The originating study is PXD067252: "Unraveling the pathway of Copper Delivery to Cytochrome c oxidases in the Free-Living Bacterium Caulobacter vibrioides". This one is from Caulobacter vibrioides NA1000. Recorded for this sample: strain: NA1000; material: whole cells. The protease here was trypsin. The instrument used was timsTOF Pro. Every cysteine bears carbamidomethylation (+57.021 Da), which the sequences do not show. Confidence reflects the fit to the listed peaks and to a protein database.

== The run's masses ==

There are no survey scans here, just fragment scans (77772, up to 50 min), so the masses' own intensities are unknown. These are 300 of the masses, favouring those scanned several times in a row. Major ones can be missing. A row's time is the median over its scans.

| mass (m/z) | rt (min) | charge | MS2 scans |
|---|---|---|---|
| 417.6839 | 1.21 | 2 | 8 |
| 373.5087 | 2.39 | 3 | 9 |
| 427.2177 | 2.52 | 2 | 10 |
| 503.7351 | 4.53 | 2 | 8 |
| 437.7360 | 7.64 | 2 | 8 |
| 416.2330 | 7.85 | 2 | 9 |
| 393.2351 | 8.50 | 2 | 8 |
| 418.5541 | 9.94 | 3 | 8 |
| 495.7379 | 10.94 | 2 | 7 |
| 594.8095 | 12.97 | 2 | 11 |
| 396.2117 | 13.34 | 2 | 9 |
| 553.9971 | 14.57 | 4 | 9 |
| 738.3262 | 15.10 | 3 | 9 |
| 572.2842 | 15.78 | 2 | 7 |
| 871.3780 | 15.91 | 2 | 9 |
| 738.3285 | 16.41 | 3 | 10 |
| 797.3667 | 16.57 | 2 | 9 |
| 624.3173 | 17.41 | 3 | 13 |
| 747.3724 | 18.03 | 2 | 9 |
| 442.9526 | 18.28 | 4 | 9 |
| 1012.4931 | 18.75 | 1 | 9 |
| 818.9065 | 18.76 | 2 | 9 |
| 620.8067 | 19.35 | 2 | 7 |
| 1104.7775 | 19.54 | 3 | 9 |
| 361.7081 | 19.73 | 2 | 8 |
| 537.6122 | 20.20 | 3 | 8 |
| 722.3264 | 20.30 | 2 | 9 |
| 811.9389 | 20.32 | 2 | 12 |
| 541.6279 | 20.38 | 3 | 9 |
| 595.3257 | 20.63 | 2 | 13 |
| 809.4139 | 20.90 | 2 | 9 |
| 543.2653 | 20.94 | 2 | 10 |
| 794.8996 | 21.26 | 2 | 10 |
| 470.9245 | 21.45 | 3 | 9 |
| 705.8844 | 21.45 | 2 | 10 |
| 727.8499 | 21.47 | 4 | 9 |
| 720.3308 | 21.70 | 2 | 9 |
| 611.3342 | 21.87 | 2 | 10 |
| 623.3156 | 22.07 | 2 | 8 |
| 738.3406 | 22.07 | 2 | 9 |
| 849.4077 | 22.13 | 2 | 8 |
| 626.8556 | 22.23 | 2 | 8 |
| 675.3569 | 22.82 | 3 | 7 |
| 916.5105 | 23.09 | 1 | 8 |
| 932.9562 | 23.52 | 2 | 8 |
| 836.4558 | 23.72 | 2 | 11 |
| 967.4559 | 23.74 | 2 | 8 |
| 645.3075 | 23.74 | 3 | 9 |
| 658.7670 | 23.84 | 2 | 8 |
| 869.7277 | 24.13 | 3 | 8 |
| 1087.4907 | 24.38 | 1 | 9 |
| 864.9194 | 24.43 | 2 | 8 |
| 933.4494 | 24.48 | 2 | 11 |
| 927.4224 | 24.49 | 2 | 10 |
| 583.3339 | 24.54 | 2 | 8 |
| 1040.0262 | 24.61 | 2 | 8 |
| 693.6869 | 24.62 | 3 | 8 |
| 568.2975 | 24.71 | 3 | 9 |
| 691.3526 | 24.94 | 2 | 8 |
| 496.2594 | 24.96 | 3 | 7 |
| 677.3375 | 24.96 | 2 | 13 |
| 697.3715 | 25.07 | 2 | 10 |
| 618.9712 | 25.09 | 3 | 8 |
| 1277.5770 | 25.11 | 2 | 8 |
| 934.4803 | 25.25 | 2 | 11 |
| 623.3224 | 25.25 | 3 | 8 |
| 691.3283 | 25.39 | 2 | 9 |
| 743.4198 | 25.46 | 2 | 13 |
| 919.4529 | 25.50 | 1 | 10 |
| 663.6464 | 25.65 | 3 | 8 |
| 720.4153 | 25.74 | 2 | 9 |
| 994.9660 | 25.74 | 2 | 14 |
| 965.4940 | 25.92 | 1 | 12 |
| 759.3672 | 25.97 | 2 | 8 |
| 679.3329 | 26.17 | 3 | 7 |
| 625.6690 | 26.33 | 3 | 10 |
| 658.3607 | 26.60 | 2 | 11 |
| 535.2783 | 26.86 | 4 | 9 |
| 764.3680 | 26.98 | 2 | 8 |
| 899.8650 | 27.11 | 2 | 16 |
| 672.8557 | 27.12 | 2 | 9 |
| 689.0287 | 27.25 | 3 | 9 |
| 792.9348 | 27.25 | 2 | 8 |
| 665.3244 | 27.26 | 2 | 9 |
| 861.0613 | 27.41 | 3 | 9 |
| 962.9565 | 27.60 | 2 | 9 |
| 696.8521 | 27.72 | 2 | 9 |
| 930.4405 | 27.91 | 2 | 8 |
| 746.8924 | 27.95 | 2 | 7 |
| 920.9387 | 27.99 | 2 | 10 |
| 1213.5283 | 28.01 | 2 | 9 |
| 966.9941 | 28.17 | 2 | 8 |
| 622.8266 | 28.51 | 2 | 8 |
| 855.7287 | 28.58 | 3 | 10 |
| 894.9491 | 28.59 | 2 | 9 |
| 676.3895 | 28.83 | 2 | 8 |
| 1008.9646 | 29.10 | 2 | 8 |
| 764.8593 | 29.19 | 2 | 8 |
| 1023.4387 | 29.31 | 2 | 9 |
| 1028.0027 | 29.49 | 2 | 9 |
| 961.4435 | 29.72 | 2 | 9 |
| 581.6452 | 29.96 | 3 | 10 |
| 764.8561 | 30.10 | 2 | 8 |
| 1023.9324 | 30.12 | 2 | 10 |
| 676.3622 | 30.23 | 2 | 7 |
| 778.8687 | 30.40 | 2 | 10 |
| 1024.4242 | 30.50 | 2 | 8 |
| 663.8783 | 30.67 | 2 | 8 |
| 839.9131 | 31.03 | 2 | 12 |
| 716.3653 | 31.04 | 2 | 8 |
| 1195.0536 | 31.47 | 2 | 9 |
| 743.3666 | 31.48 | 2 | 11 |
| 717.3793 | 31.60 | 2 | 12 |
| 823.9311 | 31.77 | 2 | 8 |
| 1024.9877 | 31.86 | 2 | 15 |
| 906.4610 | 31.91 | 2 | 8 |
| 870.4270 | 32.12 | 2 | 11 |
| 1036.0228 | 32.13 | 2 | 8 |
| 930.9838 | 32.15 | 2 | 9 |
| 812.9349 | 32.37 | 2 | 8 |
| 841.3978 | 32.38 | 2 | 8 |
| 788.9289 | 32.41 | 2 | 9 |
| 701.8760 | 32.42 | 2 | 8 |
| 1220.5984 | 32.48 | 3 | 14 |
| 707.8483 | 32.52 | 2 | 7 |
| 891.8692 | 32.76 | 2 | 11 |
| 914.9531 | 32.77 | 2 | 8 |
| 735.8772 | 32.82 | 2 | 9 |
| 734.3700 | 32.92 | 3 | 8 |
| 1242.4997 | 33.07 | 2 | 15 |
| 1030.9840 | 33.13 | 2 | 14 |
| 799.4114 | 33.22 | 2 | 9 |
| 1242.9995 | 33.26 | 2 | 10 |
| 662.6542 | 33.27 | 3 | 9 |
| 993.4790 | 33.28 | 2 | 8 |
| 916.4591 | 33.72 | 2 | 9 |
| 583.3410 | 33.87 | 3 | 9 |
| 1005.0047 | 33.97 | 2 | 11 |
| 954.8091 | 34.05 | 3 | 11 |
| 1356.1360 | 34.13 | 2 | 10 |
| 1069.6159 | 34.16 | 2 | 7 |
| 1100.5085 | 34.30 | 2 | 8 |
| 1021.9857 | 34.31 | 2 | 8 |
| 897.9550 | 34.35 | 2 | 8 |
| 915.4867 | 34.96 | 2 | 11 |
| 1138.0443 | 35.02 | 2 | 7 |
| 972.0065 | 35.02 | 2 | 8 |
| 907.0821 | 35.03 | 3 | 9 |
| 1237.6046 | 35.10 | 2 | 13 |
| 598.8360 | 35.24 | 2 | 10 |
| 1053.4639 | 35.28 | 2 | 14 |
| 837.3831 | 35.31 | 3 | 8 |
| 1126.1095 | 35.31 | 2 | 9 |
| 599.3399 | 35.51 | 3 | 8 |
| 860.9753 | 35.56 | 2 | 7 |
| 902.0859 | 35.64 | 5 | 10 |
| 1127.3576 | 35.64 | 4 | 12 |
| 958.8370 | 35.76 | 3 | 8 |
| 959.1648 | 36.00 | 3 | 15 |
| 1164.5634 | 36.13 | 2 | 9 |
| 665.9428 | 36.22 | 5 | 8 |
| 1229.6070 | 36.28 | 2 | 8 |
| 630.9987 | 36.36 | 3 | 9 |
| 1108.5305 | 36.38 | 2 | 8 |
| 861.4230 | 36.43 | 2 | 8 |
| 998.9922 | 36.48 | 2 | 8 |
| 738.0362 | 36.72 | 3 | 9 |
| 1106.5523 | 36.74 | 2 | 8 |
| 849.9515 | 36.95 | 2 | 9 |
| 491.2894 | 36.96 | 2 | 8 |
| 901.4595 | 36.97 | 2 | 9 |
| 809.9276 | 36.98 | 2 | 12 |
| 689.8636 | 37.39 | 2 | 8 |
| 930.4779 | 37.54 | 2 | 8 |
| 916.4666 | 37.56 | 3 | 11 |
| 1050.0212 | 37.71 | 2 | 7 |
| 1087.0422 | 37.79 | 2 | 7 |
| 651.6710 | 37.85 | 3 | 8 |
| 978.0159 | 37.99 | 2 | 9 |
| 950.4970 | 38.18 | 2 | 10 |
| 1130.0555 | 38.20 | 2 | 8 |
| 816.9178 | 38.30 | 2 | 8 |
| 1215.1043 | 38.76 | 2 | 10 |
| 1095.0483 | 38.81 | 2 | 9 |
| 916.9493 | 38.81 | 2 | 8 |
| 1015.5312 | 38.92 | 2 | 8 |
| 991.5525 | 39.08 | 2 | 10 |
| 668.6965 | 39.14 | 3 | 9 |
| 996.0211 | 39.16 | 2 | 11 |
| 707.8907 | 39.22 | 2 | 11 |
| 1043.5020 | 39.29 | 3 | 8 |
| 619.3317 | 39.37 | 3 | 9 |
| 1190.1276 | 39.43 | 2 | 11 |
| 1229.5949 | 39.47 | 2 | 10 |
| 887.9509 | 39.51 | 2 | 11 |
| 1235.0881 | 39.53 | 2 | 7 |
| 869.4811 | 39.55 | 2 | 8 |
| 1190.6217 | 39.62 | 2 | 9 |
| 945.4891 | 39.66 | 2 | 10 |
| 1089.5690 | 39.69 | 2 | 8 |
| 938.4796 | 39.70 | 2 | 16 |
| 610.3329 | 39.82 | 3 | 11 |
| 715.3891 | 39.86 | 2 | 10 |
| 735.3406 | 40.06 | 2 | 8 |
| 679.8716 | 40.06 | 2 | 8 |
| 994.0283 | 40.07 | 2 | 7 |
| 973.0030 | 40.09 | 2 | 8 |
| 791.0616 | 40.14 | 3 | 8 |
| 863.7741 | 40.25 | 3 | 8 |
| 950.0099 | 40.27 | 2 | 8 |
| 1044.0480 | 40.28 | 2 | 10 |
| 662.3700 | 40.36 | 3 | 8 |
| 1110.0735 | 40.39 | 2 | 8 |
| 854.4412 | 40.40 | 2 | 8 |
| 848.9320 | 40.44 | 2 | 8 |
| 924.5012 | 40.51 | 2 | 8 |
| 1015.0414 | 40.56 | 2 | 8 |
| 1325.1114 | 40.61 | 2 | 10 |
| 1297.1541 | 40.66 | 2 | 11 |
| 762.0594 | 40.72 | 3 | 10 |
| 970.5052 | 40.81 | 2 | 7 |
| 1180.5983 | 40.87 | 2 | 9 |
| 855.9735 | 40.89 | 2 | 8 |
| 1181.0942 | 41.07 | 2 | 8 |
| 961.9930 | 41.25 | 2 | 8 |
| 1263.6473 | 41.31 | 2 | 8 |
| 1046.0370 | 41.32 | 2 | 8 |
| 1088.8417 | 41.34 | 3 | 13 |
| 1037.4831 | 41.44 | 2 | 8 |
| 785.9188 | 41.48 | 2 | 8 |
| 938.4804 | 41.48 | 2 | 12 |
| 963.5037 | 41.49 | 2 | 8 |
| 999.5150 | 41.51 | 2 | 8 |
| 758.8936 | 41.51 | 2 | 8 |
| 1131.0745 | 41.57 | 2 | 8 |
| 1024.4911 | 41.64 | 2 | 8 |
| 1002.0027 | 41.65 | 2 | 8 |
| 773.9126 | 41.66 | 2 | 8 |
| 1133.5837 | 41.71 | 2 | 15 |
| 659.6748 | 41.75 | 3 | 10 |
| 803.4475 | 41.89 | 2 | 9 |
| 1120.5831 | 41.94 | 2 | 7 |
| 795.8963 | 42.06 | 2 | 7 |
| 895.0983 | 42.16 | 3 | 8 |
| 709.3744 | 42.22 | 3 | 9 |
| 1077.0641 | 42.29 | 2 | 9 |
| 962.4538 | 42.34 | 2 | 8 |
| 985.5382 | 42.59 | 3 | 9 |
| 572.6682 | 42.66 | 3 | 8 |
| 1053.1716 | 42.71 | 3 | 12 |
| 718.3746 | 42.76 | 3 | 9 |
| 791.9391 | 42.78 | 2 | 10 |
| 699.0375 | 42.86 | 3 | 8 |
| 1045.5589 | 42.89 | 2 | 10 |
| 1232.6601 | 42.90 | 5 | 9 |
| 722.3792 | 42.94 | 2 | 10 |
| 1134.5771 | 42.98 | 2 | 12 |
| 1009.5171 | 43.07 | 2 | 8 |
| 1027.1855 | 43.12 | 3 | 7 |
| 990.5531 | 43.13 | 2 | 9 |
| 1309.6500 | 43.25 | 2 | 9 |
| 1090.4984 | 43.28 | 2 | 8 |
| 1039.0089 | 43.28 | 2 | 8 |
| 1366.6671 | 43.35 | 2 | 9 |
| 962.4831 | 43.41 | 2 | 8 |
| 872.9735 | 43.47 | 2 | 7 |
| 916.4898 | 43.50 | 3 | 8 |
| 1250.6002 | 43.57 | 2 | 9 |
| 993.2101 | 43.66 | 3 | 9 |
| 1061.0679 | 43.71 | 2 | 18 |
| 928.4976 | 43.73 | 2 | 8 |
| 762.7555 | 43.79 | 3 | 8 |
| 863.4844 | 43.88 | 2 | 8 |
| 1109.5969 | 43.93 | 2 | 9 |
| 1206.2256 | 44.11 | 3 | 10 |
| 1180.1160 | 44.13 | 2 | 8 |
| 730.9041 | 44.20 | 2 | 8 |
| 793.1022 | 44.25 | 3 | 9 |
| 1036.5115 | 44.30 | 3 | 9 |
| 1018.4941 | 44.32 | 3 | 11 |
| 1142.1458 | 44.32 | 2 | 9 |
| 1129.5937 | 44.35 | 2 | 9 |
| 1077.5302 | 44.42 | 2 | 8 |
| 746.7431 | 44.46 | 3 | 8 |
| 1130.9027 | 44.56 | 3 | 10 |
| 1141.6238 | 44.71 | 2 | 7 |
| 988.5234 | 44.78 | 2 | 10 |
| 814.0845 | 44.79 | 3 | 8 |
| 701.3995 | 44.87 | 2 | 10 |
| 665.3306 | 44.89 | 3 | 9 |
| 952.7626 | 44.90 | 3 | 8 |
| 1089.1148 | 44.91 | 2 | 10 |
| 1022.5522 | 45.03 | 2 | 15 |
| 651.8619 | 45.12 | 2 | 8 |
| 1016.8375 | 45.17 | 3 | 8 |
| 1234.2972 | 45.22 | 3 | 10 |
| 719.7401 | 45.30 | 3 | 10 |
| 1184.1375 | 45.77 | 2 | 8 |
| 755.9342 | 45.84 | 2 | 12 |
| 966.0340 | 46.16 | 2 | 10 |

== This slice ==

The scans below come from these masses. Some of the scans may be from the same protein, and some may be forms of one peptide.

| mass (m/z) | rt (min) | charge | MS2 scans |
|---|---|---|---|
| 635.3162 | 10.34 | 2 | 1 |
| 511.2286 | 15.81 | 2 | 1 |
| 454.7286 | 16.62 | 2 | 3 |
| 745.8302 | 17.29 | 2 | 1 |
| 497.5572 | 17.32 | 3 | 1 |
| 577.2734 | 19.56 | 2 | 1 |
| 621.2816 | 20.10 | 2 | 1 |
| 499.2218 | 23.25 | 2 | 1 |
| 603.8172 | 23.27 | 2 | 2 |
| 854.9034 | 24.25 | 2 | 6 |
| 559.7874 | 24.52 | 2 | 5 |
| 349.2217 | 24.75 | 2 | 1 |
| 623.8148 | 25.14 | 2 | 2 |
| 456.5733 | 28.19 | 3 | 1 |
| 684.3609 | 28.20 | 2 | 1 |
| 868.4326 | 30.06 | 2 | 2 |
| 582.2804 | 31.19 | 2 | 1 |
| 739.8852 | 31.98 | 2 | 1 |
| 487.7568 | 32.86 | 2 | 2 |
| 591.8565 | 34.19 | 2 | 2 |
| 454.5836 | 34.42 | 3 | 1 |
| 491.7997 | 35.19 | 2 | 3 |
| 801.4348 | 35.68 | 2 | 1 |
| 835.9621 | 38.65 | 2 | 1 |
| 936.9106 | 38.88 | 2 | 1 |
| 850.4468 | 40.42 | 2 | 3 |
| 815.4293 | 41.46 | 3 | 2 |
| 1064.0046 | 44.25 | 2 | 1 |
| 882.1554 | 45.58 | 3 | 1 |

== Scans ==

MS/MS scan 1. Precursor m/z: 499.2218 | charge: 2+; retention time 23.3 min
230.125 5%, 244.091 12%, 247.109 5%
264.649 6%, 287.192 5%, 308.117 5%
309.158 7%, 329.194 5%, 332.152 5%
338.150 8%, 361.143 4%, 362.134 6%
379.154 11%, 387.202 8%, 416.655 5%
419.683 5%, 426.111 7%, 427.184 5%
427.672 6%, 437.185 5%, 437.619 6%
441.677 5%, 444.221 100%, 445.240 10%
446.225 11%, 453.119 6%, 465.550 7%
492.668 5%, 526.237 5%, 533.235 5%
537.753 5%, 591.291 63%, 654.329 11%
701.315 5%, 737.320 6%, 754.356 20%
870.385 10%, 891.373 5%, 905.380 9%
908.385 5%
Best candidate: AGDYFGPDR
Posterior probability: 0.99
Protein: Two-component receiver protein CleE (cleE, A0A0H3CCP9)
Assignments:
| m/z | ion |
|---|---|
| 244.091 | b3 |
| 387.202 | y3 |
| 444.221 | y4 |
| 591.291 | y5 |
| 737.320 | y6-NH3 |
| 754.356 | y6 |
| 908.385 | y8-H2O |

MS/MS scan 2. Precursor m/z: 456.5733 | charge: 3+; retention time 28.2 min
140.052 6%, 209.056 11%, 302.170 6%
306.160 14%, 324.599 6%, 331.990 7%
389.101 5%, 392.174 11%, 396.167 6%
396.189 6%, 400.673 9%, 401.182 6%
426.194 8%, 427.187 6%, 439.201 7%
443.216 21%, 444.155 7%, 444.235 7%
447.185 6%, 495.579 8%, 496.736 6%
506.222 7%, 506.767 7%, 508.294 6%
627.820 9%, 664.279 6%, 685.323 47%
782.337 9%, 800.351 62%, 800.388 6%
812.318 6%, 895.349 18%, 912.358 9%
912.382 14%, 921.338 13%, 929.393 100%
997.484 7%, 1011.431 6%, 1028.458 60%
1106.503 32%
Best candidate: ILLVEDNQHMR
Posterior probability: 0.99
Protein: Two-component receiver protein CleE (cleE, A0A0H3CCP9)
Assignments:
| m/z | ion |
|---|---|
| 306.160 | y2 |
| 400.673 | y6(2+) |
| 426.194 | y3-NH3 |
| 443.216 | y3 |
| 506.222 | y8-NH3(2+) |
| 627.820 | y10(2+) |
| 685.323 | y5 |
| 782.337 | y6-H2O |
| 800.351 | y6 |
| 912.358 | y7-NH3 |
| 929.393 | y7 |
| 1011.431 | y8-NH3 |
| 1028.458 | y8 |

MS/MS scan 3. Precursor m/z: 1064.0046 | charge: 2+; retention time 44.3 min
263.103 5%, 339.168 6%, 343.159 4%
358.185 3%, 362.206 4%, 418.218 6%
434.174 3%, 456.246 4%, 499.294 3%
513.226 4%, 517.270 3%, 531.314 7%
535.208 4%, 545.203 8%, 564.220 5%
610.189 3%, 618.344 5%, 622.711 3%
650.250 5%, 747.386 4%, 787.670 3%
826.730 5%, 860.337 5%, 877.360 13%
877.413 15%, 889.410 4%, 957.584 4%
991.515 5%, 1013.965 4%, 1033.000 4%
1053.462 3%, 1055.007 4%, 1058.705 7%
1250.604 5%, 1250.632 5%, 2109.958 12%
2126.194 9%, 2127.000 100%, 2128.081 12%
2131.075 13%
Best candidate: GAM(+15.99)GETSNLSTAIMESLDGVK
Posterior probability: 0.90
Protein: Phospholipid-lipopolysaccharide ABC transporter (CCNA_00307, A0A0H3C504)
Assignments:
| m/z | ion |
|---|---|
| 531.314 | y5 |
| 545.203 | b6-H2O |
| 618.344 | y6 |
| 650.250 | b7 |
| 747.386 | y7 |
| 860.337 | b9-NH3 |
| 877.360 | b9 |
| 991.515 | y9 |
| 1055.007 | p-H2O(2+) |
| 1250.632 | y12 |
| 2127.000 | p |

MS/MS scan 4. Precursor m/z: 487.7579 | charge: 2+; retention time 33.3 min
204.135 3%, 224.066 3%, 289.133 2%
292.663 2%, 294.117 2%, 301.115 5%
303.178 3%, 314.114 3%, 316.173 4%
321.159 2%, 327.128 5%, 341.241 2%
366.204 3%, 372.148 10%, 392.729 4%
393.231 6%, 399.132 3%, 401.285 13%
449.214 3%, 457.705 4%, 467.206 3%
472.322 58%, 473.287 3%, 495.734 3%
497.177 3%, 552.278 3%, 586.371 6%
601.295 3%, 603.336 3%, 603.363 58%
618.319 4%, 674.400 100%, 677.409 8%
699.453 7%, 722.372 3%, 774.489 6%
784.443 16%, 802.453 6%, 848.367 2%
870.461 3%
Best candidate: DGQAMALLR
Posterior probability: 0.99
Protein: Aminomethyltransferase family protein (CCNA_00389, A0A0H3C3H4)
Assignments:
| m/z | ion |
|---|---|
| 301.115 | b3 |
| 372.148 | b4 |
| 401.285 | y3 |
| 472.322 | y4 |
| 603.363 | y5 |
| 674.400 | y6 |
| 802.453 | y7 |

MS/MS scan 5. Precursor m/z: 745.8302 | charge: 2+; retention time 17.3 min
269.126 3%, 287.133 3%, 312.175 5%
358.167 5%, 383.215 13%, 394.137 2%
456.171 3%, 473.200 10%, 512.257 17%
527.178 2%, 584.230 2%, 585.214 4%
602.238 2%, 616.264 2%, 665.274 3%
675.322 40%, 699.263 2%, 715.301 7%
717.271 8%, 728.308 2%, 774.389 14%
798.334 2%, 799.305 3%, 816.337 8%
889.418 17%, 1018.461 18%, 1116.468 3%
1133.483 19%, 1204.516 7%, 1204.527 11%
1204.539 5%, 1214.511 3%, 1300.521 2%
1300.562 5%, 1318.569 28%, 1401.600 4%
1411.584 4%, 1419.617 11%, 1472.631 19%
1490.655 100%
Best candidate: ATNADEDVYEAHR
Posterior probability: 0.99
Protein: Aminomethyltransferase family protein (CCNA_00389, A0A0H3C3H4)
Assignments:
| m/z | ion |
|---|---|
| 269.126 | b3-H2O |
| 287.133 | b3 |
| 312.175 | y2 |
| 358.167 | b4 |
| 383.215 | y3 |
| 456.171 | b5-NH3 |
| 473.200 | b5 |
| 512.257 | y4 |
| 584.230 | b6-H2O |
| 585.214 | b6-NH3 |
| 602.238 | b6 |
| 675.322 | y5 |
| 699.263 | b7-H2O |
| 717.271 | b7 |
| 774.389 | y6 |
| 798.334 | b8-H2O |
| 799.305 | b8-NH3 |
| 816.337 | b8 |
| 889.418 | y7 |
| 1018.461 | y8 |
| 1116.468 | y9-NH3 |
| 1133.483 | y9 |
| 1204.527 | y10 |
| 1300.562 | y11-H2O |
| 1318.569 | y11 |
| 1401.600 | y12-H2O |
| 1419.617 | y12 |
| 1490.655 | p |

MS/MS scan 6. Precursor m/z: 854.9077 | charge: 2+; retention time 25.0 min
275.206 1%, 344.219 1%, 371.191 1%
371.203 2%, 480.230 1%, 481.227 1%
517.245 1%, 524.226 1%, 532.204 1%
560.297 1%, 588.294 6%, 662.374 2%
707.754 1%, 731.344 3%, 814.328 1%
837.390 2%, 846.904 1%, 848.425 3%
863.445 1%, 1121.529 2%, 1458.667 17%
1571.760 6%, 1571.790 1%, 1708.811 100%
Best candidate: HIHEASDGAEALATMR
Posterior probability: 0.90
Protein: Two-component receiver protein CleE (cleE, A0A0H3CCP9)
Assignments:
| m/z | ion |
|---|---|
| 517.245 | b4 |
| 524.226 | b10(2+) |
| 560.297 | a5 |
| 588.294 | b5 |
| 662.374 | y6 |
| 1121.529 | y11 |
| 1458.667 | y14 |
| 1571.760 | y15 |
| 1708.811 | p |

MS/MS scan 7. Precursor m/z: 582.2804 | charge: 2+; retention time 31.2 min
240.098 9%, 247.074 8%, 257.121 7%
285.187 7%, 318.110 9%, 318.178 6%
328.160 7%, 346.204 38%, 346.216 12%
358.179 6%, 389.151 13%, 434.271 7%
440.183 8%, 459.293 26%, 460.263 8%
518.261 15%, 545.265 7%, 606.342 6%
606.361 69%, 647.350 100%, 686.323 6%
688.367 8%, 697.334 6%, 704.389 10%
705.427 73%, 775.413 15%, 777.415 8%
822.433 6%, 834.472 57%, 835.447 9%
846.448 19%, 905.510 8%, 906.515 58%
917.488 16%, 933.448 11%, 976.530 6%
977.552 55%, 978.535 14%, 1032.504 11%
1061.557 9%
Best candidate: MDAAQPFEVR
Posterior probability: 0.99
Protein: Xanthine dehydrogenase accessory protein XdhC (CCNA_02700, A0A0H3C9S7)
Assignments:
| m/z | ion |
|---|---|
| 247.074 | b2 |
| 318.110 | b3 |
| 389.151 | b4 |
| 647.350 | y5 |
| 775.413 | y6 |
| 846.448 | y7 |
| 917.488 | y8 |
| 1032.504 | y9 |
Probable co-eluting peptide: GQAAEVFIGAAK (2+, m/z 581.32): b4 328.160, y5 459.293, y6 606.361, y7 705.427, y8 834.472, y9 905.510

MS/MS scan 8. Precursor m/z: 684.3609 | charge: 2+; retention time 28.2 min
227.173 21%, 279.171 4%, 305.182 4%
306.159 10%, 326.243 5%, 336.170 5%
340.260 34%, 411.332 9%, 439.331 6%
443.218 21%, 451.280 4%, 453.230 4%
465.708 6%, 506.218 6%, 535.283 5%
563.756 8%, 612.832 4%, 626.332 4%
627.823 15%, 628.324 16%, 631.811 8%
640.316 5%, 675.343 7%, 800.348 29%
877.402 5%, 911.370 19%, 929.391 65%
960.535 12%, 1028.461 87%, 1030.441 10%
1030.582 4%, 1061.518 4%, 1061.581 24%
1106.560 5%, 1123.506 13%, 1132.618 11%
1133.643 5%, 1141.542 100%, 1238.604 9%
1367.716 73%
The same neutral mass as scan 2, at another charge and at about the same time. The peaks in common include that scan's y2, y3, y6, y7, y8 and y10(2+).
Best candidate: ILLVEDNQHMR
Posterior probability: 0.99
Protein: Two-component receiver protein CleE (cleE, A0A0H3CCP9)
Assignments:
| m/z | ion |
|---|---|
| 227.173 | b2 |
| 306.159 | y2 |
| 326.243 | int. LLV |
| 340.260 | b3 |
| 411.332 | a4 |
| 439.331 | b4 |
| 443.218 | y3 |
| 506.218 | y8-NH3(2+) |
| 627.823 | y10(2+) |
| 628.324 | y10(2+)+i |
| 800.348 | y6 |
| 911.370 | y7-H2O |
| 929.391 | y7 |
| 1028.461 | y8 |
| 1141.542 | y9 |
| 1367.716 | p |

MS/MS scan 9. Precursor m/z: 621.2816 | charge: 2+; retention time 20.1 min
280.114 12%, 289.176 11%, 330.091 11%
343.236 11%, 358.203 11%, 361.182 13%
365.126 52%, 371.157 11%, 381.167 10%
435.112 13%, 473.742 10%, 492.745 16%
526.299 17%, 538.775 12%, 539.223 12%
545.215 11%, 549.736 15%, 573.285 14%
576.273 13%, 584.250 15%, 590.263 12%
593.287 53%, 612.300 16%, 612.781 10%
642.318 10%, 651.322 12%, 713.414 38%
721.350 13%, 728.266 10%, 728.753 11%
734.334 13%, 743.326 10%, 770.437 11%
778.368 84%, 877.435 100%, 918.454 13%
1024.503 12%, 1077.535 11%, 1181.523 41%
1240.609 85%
Best candidate: GCFVGQETTSR
Posterior probability: 0.99
Protein: Aminomethyltransferase family protein (CCNA_00389, A0A0H3C3H4)
Assignments:
| m/z | ion |
|---|---|
| 365.126 | b3 |
| 593.287 | y5 |
| 721.350 | y6 |
| 778.368 | y7 |
| 877.435 | y8 |
| 1024.503 | y9 |

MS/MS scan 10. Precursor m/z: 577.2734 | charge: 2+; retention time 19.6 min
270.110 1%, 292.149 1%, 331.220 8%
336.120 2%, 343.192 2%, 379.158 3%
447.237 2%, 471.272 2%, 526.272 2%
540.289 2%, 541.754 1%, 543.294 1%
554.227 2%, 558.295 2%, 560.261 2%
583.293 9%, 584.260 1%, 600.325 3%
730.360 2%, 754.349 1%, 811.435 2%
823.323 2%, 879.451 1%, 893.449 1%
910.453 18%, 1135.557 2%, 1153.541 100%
Against scan 1, this peptide measures about 156.10 Da heavier. Shifted by that mass: scan 1's y3 to 543.294 (y4 here), y4 to 600.325 (y5 here), y6 to 910.453 (y7 here).
Best candidate: AGDYFGPDRR
Posterior probability: 0.99
Protein: Two-component receiver protein CleE (cleE, A0A0H3CCP9)
Assignments:
| m/z | ion |
|---|---|
| 270.110 | int. GPD |
| 292.149 | y5-NH3(2+) |
| 331.220 | y2 |
| 336.120 | int. GDY |
| 526.272 | y4-NH3 |
| 541.754 | y9(2+) |
| 543.294 | y4 |
| 554.227 | b5 |
| 583.293 | y5-NH3 |
| 600.325 | y5 |
| 730.360 | y6-NH3 |
| 823.323 | b8 |
| 910.453 | y7 |
| 1153.541 | p |

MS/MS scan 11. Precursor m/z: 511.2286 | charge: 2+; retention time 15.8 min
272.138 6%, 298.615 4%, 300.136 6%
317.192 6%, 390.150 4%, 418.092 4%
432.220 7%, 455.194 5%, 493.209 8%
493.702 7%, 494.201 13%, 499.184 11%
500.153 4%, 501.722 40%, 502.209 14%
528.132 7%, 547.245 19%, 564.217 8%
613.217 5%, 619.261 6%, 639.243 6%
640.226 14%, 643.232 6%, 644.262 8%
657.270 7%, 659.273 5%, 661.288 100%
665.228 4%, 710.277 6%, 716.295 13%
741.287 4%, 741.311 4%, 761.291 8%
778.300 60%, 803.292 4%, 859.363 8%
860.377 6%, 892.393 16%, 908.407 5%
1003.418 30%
Best candidate: no confident match

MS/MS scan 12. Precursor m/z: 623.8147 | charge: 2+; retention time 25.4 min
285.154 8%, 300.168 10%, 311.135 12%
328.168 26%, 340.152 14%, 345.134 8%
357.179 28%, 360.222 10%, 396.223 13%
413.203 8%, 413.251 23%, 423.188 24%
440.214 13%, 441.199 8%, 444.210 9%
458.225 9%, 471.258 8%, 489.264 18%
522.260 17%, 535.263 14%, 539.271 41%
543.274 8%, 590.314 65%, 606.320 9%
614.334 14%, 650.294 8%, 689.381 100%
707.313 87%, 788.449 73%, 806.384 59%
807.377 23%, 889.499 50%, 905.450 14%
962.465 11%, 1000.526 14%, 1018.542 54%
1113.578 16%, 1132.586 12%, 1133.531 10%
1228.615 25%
Best candidate: IGNGVVGDMQTR
Posterior probability: 0.99
Protein: Phospholipid-lipopolysaccharide ABC transporter (CCNA_00307, A0A0H3C504)
Assignments:
| m/z | ion |
|---|---|
| 285.154 | b3 |
| 535.263 | y4 |
| 650.294 | y5 |
| 707.313 | y6 |
| 806.384 | y7 |
| 905.450 | y8 |
| 962.465 | y9 |
| 1133.531 | y11 |

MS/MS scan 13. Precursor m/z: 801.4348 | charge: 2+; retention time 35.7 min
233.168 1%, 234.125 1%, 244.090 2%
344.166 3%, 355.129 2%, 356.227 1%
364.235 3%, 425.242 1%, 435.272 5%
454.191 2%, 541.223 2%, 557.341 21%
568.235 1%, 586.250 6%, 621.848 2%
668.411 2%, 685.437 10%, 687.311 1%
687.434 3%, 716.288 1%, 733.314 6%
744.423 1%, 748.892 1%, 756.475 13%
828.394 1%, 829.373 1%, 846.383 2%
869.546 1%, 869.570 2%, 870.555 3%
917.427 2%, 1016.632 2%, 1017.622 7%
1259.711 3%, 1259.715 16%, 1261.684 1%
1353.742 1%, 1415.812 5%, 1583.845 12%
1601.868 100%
Best candidate: DAGVNEFLAKPITAR
Posterior probability: 0.99
Protein: Two-component receiver protein CleE (cleE, A0A0H3CCP9)
Assignments:
| m/z | ion |
|---|---|
| 244.090 | b3 |
| 557.341 | y5 |
| 568.235 | b6-H2O |
| 586.250 | b6 |
| 621.848 | y11-NH3(2+) |
| 668.411 | y6-NH3 |
| 685.437 | y6 |
| 716.288 | b7-NH3 |
| 733.314 | b7 |
| 756.475 | y7 |
| 828.394 | b8-H2O |
| 829.373 | b8-NH3 |
| 846.383 | b8 |
| 869.546 | y8 |
| 917.427 | b9 |
| 1016.632 | y9 |
| 1259.711 | y11 |
| 1415.812 | y13 |
| 1601.868 | p |

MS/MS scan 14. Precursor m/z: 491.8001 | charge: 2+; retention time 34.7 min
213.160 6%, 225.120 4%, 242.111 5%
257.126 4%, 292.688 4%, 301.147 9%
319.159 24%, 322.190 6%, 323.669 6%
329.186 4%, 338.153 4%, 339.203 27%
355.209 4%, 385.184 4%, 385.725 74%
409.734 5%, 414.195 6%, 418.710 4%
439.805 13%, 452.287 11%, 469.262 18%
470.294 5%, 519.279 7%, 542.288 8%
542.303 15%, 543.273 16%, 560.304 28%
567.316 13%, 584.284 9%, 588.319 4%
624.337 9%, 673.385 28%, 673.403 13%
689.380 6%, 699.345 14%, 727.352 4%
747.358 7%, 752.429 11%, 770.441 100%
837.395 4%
Best candidate: none found

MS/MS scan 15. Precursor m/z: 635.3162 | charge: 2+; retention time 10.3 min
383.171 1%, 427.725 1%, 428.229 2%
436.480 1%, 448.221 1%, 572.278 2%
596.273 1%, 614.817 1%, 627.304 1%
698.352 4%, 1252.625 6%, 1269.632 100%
Best candidate: TAQDRPQPSNR
Posterior probability: 0.60
Protein: Phospholipid-lipopolysaccharide ABC transporter (CCNA_00307, A0A0H3C504), if the peptide is right
Assignments:
| m/z | ion |
|---|---|
| 572.278 | b5 |
| 698.352 | y6 |
| 1269.632 | p |

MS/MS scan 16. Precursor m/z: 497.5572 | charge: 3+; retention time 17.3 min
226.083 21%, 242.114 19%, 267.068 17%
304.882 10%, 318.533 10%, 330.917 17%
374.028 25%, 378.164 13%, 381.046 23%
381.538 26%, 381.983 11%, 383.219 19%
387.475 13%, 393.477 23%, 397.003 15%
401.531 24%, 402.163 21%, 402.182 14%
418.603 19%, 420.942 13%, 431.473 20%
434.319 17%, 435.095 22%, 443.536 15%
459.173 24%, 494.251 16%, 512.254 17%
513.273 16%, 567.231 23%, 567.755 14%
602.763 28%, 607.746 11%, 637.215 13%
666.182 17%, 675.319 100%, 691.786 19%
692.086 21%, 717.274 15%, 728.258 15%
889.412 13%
The same neutral mass as scan 5, at another charge and at about the same time. Shared peaks include that scan's b7, y3, y4, y5 and y7.
Best candidate: ATNADEDVYEAHR
Posterior probability: 0.99
Protein: Aminomethyltransferase family protein (CCNA_00389, A0A0H3C3H4)
Assignments:
| m/z | ion |
|---|---|
| 378.164 | int. DVY |
| 383.219 | y3 |
| 402.163 | int. TNAD |
| 459.173 | int. DEDV |
| 494.251 | y4-H2O |
| 512.254 | y4 |
| 602.763 | y10(2+) |
| 675.319 | y5 |
| 717.274 | b7 |
| 889.412 | y7 |

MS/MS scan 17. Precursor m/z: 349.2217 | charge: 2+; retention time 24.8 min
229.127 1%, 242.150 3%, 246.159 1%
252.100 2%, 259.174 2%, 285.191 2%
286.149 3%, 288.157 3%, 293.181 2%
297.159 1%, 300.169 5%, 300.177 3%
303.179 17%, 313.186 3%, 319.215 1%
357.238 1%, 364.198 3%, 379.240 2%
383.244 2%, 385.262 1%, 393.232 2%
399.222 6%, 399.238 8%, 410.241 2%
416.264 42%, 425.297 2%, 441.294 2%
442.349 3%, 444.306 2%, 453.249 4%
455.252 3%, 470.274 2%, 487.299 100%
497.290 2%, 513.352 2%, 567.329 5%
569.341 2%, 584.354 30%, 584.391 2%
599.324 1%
Best candidate: LPALGAR
Posterior probability: 0.99
Protein: Aminomethyltransferase family protein (CCNA_00389, A0A0H3C3H4)
Assignments:
| m/z | ion |
|---|---|
| 242.150 | int. ALG |
| 246.159 | y2 |
| 286.149 | y3-NH3 |
| 303.179 | y3 |
| 313.186 | int. ALGA |
| 399.238 | y4-NH3 |
| 410.241 | int. PALGA |
| 416.264 | y4 |
| 470.274 | y5-NH3 |
| 487.299 | y5 |
| 567.329 | y6-NH3 |
| 584.354 | y6 |

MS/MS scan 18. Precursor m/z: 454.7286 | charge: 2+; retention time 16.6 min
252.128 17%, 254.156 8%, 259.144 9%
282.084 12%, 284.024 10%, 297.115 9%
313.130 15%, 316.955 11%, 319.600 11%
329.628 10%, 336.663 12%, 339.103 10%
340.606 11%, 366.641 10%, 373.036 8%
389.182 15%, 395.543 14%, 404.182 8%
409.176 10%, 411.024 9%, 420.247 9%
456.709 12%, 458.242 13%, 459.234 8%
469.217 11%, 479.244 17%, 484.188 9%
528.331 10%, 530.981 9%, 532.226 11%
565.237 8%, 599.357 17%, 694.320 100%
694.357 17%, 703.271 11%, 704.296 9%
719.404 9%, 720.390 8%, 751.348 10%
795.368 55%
Best candidate: LTSEAMTR
Posterior probability: 0.90
Protein: Acyl-CoA dehydrogenase (CCNA_03184, A0A0H3CAZ0)
Assignments:
| m/z | ion |
|---|---|
| 259.144 | y2-NH3 |
| 389.182 | y7-H2O(2+) |
| 694.320 | y6 |
| 795.368 | y7 |

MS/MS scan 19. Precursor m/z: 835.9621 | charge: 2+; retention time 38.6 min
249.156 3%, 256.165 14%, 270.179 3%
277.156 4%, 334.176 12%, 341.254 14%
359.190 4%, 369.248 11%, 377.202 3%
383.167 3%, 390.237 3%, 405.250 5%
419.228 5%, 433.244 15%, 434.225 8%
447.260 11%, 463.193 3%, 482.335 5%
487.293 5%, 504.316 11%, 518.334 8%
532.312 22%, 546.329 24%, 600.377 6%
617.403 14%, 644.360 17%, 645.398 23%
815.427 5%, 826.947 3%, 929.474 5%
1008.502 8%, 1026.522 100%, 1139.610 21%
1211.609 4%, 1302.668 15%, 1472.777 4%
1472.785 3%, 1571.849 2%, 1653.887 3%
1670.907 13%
Best candidate: VVGIYLPNGNPIGTEK
Posterior probability: 0.99
Protein: Exodeoxyribonuclease III (CCNA_02090, A0A0H3C856)
Assignments:
| m/z | ion |
|---|---|
| 256.165 | b3 |
| 270.179 | int. VGI |
| 277.156 | int. IY |
| 334.176 | int. GIY |
| 341.254 | a4 |
| 359.190 | y3-H2O |
| 369.248 | b4 |
| 377.202 | y3 |
| 383.167 | int. PNGN |
| 390.237 | int. IYL |
| 433.244 | int. VGIY |
| 434.225 | y4 |
| 447.260 | int. GIYL |
| 487.293 | int. IYLP |
| 504.316 | a5 |
| 532.312 | b5 |
| 617.403 | a6 |
| 644.360 | y6 |
| 645.398 | b6 |
| 815.427 | y8 |
| 826.947 | p-H2O(2+) |
| 929.474 | y9 |
| 1008.502 | y10-H2O |
| 1026.522 | y10 |
| 1139.610 | y11 |
| 1302.668 | y12 |
| 1472.777 | y14 |
| 1571.849 | y15 |
| 1670.907 | p |

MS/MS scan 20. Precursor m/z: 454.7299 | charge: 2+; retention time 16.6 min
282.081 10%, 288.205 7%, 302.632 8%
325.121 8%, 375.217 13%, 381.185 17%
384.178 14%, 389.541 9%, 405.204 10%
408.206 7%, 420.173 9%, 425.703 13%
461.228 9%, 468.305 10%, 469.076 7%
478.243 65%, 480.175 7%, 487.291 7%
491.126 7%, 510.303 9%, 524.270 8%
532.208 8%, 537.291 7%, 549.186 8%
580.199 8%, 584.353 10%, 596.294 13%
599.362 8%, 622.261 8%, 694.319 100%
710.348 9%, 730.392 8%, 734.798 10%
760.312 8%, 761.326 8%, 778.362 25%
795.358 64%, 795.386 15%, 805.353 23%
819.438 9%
Best candidate: LTSEAMTR
Posterior probability: 0.90
Protein: Acyl-CoA dehydrogenase (CCNA_03184, A0A0H3CAZ0)
Assignments:
| m/z | ion |
|---|---|
| 478.243 | y4 |
| 694.319 | y6 |
| 795.358 | y7 |

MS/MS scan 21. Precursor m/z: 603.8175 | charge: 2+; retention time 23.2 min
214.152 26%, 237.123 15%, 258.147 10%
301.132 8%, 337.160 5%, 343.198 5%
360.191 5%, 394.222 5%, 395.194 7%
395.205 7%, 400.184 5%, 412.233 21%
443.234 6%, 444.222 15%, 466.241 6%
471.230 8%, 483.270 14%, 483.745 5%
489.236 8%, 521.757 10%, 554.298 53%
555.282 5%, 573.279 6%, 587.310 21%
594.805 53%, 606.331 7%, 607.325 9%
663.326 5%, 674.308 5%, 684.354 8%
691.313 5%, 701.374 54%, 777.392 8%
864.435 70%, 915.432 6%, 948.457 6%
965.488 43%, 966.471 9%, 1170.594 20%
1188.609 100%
Best candidate: QLTYFAAHQK
Posterior probability: 0.99
Protein: Acyl-CoA dehydrogenase (CCNA_03184, A0A0H3CAZ0)
Assignments:
| m/z | ion |
|---|---|
| 214.152 | a2 |
| 258.147 | y2-NH3 |
| 337.160 | int. AHQ |
| 343.198 | b3 |
| 394.222 | y3-H2O |
| 395.205 | y3-NH3 |
| 412.233 | y3 |
| 466.241 | y4-NH3 |
| 483.270 | y4 |
| 489.236 | b4-NH3 |
| 521.757 | b9-H2O(2+) |
| 554.298 | y5 |
| 594.805 | p-H2O(2+) |
| 684.354 | y6-NH3 |
| 701.374 | y6 |
| 777.392 | b7-H2O |
| 864.435 | y7 |
| 915.432 | b8-NH3 |
| 948.457 | y8-NH3 |
| 965.488 | y8 |

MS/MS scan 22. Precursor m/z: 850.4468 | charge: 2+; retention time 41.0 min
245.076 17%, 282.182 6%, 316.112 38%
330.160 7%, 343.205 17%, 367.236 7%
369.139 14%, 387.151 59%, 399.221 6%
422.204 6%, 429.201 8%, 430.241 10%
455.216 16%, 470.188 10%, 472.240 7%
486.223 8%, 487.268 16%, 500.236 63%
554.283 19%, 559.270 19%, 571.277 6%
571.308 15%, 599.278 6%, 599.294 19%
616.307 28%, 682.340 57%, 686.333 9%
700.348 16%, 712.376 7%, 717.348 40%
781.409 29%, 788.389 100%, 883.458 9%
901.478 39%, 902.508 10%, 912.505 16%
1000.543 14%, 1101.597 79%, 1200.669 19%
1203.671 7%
Best candidate: DEAALVTVLATEGSAPR
Posterior probability: 0.99
Protein: Xanthine dehydrogenase accessory protein XdhC (CCNA_02700, A0A0H3C9S7)
Assignments:
| m/z | ion |
|---|---|
| 245.076 | b2 |
| 316.112 | b3 |
| 343.205 | y3 |
| 369.139 | b4-H2O |
| 387.151 | b4 |
| 430.241 | y4 |
| 472.240 | a5 |
| 487.268 | y5 |
| 500.236 | b5 |
| 571.308 | a6 |
| 599.278 | y6-NH3 |
| 599.294 | b6 |
| 616.307 | y6 |
| 682.340 | b7-H2O |
| 700.348 | b7 |
| 717.348 | y7 |
| 781.409 | b8-H2O |
| 788.389 | y8 |
| 883.458 | y9-H2O |
| 901.478 | y9 |
| 912.505 | b9 |
| 1000.543 | y10 |
| 1101.597 | y11 |
| 1200.669 | y12 |

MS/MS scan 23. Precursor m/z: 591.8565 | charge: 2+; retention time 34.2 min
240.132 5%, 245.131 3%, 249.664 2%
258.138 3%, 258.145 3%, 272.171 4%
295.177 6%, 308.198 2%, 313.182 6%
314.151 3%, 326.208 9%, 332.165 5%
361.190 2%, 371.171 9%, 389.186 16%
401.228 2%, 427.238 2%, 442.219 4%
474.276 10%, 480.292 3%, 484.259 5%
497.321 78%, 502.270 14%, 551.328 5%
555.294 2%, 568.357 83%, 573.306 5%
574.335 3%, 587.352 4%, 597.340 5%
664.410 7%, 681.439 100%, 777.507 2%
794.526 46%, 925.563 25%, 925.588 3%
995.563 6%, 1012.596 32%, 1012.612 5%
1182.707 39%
Best candidate: GLSMLLAPKPR
Posterior probability: 0.99
Protein: Acyl-CoA dehydrogenase (CCNA_03184, A0A0H3CAZ0)
Assignments:
| m/z | ion |
|---|---|
| 240.132 | b3-H2O |
| 245.131 | int. ML |
| 258.145 | b3 |
| 272.171 | y2 |
| 314.151 | int. LSM-H2O |
| 332.165 | int. LSM |
| 361.190 | a4 |
| 371.171 | b4-H2O |
| 389.186 | b4 |
| 474.276 | a5 |
| 480.292 | y4-NH3 |
| 484.259 | b5-H2O |
| 497.321 | y4 |
| 502.270 | b5 |
| 551.328 | y5-NH3 |
| 568.357 | y5 |
| 597.340 | b6-H2O |
| 664.410 | y6-NH3 |
| 681.439 | y6 |
| 777.507 | y7-NH3 |
| 794.526 | y7 |
| 925.563 | y8 |
| 995.563 | y9-NH3 |
| 1012.596 | y9 |
| 1182.707 | p |

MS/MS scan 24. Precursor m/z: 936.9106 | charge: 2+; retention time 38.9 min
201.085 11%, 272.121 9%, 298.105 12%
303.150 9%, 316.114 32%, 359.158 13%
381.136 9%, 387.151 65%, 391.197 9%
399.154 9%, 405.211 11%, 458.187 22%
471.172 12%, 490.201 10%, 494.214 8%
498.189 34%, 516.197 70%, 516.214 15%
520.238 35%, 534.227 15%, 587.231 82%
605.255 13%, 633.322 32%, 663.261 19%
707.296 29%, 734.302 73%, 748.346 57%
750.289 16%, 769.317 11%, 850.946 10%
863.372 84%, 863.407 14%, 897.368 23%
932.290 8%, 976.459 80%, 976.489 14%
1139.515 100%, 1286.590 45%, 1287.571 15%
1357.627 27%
Best candidate: AEDAEAFYLDDLDTER
Posterior probability: 0.99
Protein: Two-component receiver protein CleE (cleE, A0A0H3CCP9)
Assignments:
| m/z | ion |
|---|---|
| 201.085 | b2 |
| 298.105 | b3-H2O |
| 316.114 | b3 |
| 359.158 | a4 |
| 387.151 | b4 |
| 405.211 | y3 |
| 498.189 | b5-H2O |
| 516.197 | b5 |
| 520.238 | y4 |
| 587.231 | b6 |
| 633.322 | y5 |
| 734.302 | b7 |
| 748.346 | y6 |
| 863.372 | y7 |
| 897.368 | b8 |
| 976.459 | y8 |
| 1139.515 | y9 |
| 1286.590 | y10 |
| 1357.627 | y11 |

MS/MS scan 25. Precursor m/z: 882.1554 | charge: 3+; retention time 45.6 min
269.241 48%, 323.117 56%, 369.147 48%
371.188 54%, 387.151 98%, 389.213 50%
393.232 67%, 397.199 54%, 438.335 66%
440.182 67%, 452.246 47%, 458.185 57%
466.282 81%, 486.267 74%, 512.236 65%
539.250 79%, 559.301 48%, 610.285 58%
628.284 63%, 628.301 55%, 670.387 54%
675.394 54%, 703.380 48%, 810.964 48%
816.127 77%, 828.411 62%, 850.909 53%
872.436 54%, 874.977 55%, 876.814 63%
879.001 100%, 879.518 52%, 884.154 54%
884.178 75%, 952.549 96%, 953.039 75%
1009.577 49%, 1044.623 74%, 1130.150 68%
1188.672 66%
Best candidate: EAADAVALFVAEAKPAVLAHIAPQGGK
Posterior probability: 0.90
Protein: Acyl-CoA dehydrogenase (CCNA_03184, A0A0H3CAZ0)
Assignments:
| m/z | ion |
|---|---|
| 369.147 | b4-H2O |
| 387.151 | b4 |
| 389.213 | y4 |
| 440.182 | b5-H2O |
| 458.185 | b5 |
| 486.267 | y5 |
| 539.250 | b6-H2O |
| 610.285 | b7-H2O |
| 628.301 | b7 |
| 670.387 | y7 |
| 874.977 | b18-H2O(2+) |
| 879.001 | y18(2+) |
| 952.549 | y19(2+) |
| 1044.623 | y21(2+) |

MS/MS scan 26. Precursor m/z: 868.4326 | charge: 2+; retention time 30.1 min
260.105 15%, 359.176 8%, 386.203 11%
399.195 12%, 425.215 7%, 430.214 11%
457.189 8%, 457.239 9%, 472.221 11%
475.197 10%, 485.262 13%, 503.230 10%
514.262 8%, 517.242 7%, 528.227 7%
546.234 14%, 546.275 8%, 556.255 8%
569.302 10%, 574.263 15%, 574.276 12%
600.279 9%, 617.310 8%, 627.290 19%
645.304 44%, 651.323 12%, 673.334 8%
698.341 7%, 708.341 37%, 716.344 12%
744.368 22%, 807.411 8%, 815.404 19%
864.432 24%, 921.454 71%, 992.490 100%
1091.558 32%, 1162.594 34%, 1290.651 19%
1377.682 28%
Best candidate: GAMVSGAAVAGGVGGANYAR
Posterior probability: 0.99
Protein: Killing protein CdzD (cdzD, A0A0H3J1I9)
Assignments:
| m/z | ion |
|---|---|
| 260.105 | b3 |
| 359.176 | b4 |
| 503.230 | b6 |
| 546.275 | y12(2+) |
| 556.255 | b7-H2O |
| 574.263 | b7 |
| 617.310 | a8 |
| 627.290 | b8-H2O |
| 645.304 | b8 |
| 651.323 | y6 |
| 708.341 | y7 |
| 744.368 | b9 |
| 807.411 | y8 |
| 815.404 | b10 |
| 864.432 | y9 |
| 921.454 | y10 |
| 992.490 | y11 |
| 1091.558 | y12 |
| 1162.594 | y13 |
| 1290.651 | y15 |
| 1377.682 | y16 |

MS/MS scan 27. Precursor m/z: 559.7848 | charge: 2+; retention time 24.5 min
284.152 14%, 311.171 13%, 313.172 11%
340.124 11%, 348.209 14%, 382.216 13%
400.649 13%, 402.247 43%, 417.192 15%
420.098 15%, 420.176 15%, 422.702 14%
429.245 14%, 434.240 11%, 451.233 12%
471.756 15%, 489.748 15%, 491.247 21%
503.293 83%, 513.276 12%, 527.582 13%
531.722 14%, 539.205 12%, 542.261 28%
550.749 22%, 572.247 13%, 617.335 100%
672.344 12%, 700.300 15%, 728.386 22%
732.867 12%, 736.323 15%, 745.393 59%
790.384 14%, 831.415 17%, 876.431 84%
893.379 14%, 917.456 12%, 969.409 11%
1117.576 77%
Best candidate: LEMQNTGIGR
Posterior probability: 0.99
Protein: Flagellar hook-associated protein FlgL (flgL, A0A0H3C873)
Assignments:
| m/z | ion |
|---|---|
| 402.247 | y4 |
| 503.293 | y5 |
| 617.335 | y6 |
| 700.300 | b6-NH3 |
| 745.393 | y7 |
| 876.431 | y8 |

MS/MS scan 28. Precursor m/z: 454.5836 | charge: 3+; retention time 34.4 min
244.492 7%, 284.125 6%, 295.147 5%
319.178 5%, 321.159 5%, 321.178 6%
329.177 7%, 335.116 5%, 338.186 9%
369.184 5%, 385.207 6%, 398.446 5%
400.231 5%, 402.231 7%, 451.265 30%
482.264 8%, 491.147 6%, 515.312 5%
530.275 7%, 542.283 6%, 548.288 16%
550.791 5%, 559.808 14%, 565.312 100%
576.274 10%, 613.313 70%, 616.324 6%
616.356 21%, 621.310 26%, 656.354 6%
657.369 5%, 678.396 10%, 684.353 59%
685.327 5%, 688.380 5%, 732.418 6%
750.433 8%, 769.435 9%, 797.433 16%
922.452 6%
Best candidate: MIRPDALNLYR
Posterior probability: 0.99
Protein: 3-deoxy-D-manno-octulosonic acid transferase (CC_0302, Q9ABC8)
Assignments:
| m/z | ion |
|---|---|
| 284.125 | int. PDA |
| 321.159 | y2-NH3 |
| 321.178 | y8(3+) |
| 338.186 | y2 |
| 451.265 | y3 |
| 548.288 | y4-NH3 |
| 550.791 | y9-NH3(2+) |
| 565.312 | y4 |
| 613.313 | b5 |
| 656.354 | a6 |
| 678.396 | y5 |
| 684.353 | b6 |
| 732.418 | y6-NH3 |
| 797.433 | b7 |

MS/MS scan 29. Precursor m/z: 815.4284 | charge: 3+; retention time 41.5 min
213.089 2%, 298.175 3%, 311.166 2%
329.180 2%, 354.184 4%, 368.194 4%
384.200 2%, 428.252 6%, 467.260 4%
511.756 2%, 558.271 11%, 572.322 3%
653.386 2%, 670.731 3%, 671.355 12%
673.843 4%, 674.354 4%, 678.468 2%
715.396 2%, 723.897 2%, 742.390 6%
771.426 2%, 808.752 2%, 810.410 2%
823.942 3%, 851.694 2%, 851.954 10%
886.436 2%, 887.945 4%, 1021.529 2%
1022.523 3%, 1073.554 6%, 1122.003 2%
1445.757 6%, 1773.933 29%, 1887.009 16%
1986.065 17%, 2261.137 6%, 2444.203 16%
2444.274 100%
Best candidate: LAGGCVIAGSLVPDIGGHNPLEAAR
Posterior probability: 0.90
Protein: 3-deoxy-D-manno-octulosonic acid transferase (CC_0302, Q9ABC8)
Assignments:
| m/z | ion |
|---|---|
| 329.180 | int. IAGS |
| 558.271 | b6 |
| 671.355 | b7 |
| 673.843 | y13(2+) |
| 742.390 | b8 |
| 851.954 | y17(2+) |
| 886.436 | b10 |
| 1021.529 | y10 |
| 1073.554 | y21(2+) |
| 1445.757 | y14 |
| 1773.933 | y18 |
| 1887.009 | y19 |
| 1986.065 | y20 |
| 2444.274 | p |

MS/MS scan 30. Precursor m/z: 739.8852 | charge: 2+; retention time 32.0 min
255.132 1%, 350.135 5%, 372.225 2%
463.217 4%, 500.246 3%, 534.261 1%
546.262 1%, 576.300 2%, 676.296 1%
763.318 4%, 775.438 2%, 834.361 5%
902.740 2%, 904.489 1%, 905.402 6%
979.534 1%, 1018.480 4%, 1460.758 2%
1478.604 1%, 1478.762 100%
Best candidate: LRDDGFSEAVLTR
Posterior probability: 0.60
Protein: Xanthine dehydrogenase accessory protein XdhC (CCNA_02700, A0A0H3C9S7), if the peptide is right
Assignments:
| m/z | ion |
|---|---|
| 372.225 | y3-NH3 |
| 500.246 | b4 |
| 775.438 | y7 |
| 904.489 | y8-H2O |
| 979.534 | y9 |
| 1478.762 | p |

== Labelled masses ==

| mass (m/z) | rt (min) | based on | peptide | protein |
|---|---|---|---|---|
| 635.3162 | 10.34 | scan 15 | TAQDRPQPSNR (uncertain) | Phospholipid-lipopolysaccharide ABC transporter (A0A0H3C504), if the peptide is right |
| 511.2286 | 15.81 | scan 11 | no label | - |
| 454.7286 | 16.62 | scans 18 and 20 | LTSEAMTR | Acyl-CoA dehydrogenase (A0A0H3CAZ0) |
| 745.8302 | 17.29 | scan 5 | ATNADEDVYEAHR | Aminomethyltransferase family protein (A0A0H3C3H4) |
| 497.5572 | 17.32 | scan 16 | ATNADEDVYEAHR | Aminomethyltransferase family protein (A0A0H3C3H4) |
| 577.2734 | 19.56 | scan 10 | AGDYFGPDRR | cleE |
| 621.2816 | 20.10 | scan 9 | GCFVGQETTSR | Aminomethyltransferase family protein (A0A0H3C3H4) |
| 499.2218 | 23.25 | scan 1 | AGDYFGPDR | cleE |
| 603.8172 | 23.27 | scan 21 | QLTYFAAHQK | Acyl-CoA dehydrogenase (A0A0H3CAZ0) |
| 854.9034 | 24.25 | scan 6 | HIHEASDGAEALATMR | cleE |
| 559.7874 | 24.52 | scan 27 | LEMQNTGIGR | flgL |
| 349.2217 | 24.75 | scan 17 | LPALGAR | Aminomethyltransferase family protein (A0A0H3C3H4) |
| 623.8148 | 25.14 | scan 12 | IGNGVVGDMQTR | Phospholipid-lipopolysaccharide ABC transporter (A0A0H3C504) |
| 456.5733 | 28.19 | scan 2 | ILLVEDNQHMR | cleE |
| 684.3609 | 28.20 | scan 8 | ILLVEDNQHMR | cleE |
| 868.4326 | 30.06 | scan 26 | GAMVSGAAVAGGVGGANYAR | cdzD |
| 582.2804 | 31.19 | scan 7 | MDAAQPFEVR | Xanthine dehydrogenase accessory protein XdhC (A0A0H3C9S7) |
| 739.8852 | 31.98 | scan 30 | LRDDGFSEAVLTR (uncertain) | Xanthine dehydrogenase accessory protein XdhC (A0A0H3C9S7), if the peptide is right |
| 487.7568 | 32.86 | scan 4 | DGQAMALLR | Aminomethyltransferase family protein (A0A0H3C3H4) |
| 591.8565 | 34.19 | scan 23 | GLSMLLAPKPR | Acyl-CoA dehydrogenase (A0A0H3CAZ0) |
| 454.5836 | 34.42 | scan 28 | MIRPDALNLYR | 3-deoxy-D-manno-octulosonic acid transferase (Q9ABC8) |
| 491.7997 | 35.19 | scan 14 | no label | - |
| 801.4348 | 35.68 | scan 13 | DAGVNEFLAKPITAR | cleE |
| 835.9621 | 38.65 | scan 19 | VVGIYLPNGNPIGTEK | Exodeoxyribonuclease III (A0A0H3C856) |
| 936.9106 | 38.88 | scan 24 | AEDAEAFYLDDLDTER | cleE |
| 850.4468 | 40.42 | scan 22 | DEAALVTVLATEGSAPR | Xanthine dehydrogenase accessory protein XdhC (A0A0H3C9S7) |
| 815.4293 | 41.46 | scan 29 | LAGGCVIAGSLVPDIGGHNPLEAAR | 3-deoxy-D-manno-octulosonic acid transferase (Q9ABC8) |
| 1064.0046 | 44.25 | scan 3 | GAM(+15.99)GETSNLSTAIMESLDGVK | Phospholipid-lipopolysaccharide ABC transporter (A0A0H3C504) |
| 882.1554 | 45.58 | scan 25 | EAADAVALFVAEAKPAVLAHIAPQGGK | Acyl-CoA dehydrogenase (A0A0H3CAZ0) |

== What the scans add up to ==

- Scans 1, 2, 6, 8, 10, 13 and 24: 6 peptides of Two-component receiver protein CleE (cleE, A0A0H3CCP9). These scans cover residues 8-18, 32-47, 102-116, 135-144 and 158-173 of its 180 residues.
- Scans 3 and 12: 2 peptides of Phospholipid-lipopolysaccharide ABC transporter (CCNA_00307, A0A0H3C504). These scans cover residues 95-106 and 198-218 of its 607 residues. Scan 15 may belong here too.
- Scans 4, 5, 9, 16 and 17: 4 peptides of Aminomethyltransferase family protein (CCNA_00389, A0A0H3C3H4). These scans cover residues 120-126, 132-144, 178-188 and 230-238 of its 263 residues.
- Scans 7 and 22: 2 peptides of Xanthine dehydrogenase accessory protein XdhC (CCNA_02700, A0A0H3C9S7). These scans cover residues 17-33 and 115-124 of its 338 residues. Scan 30 may belong here too.
- Scans 18, 20, 21, 23 and 25: 4 peptides of Acyl-CoA dehydrogenase (CCNA_03184, A0A0H3CAZ0). These scans cover residues 24-50, 138-145, 353-363 and 479-488 of its 564 residues.
- Scans 28 and 29: 2 peptides of 3-deoxy-D-manno-octulosonic acid transferase (CC_0302, Q9ABC8). These scans cover residues 1-11 and 313-337 of its 416 residues.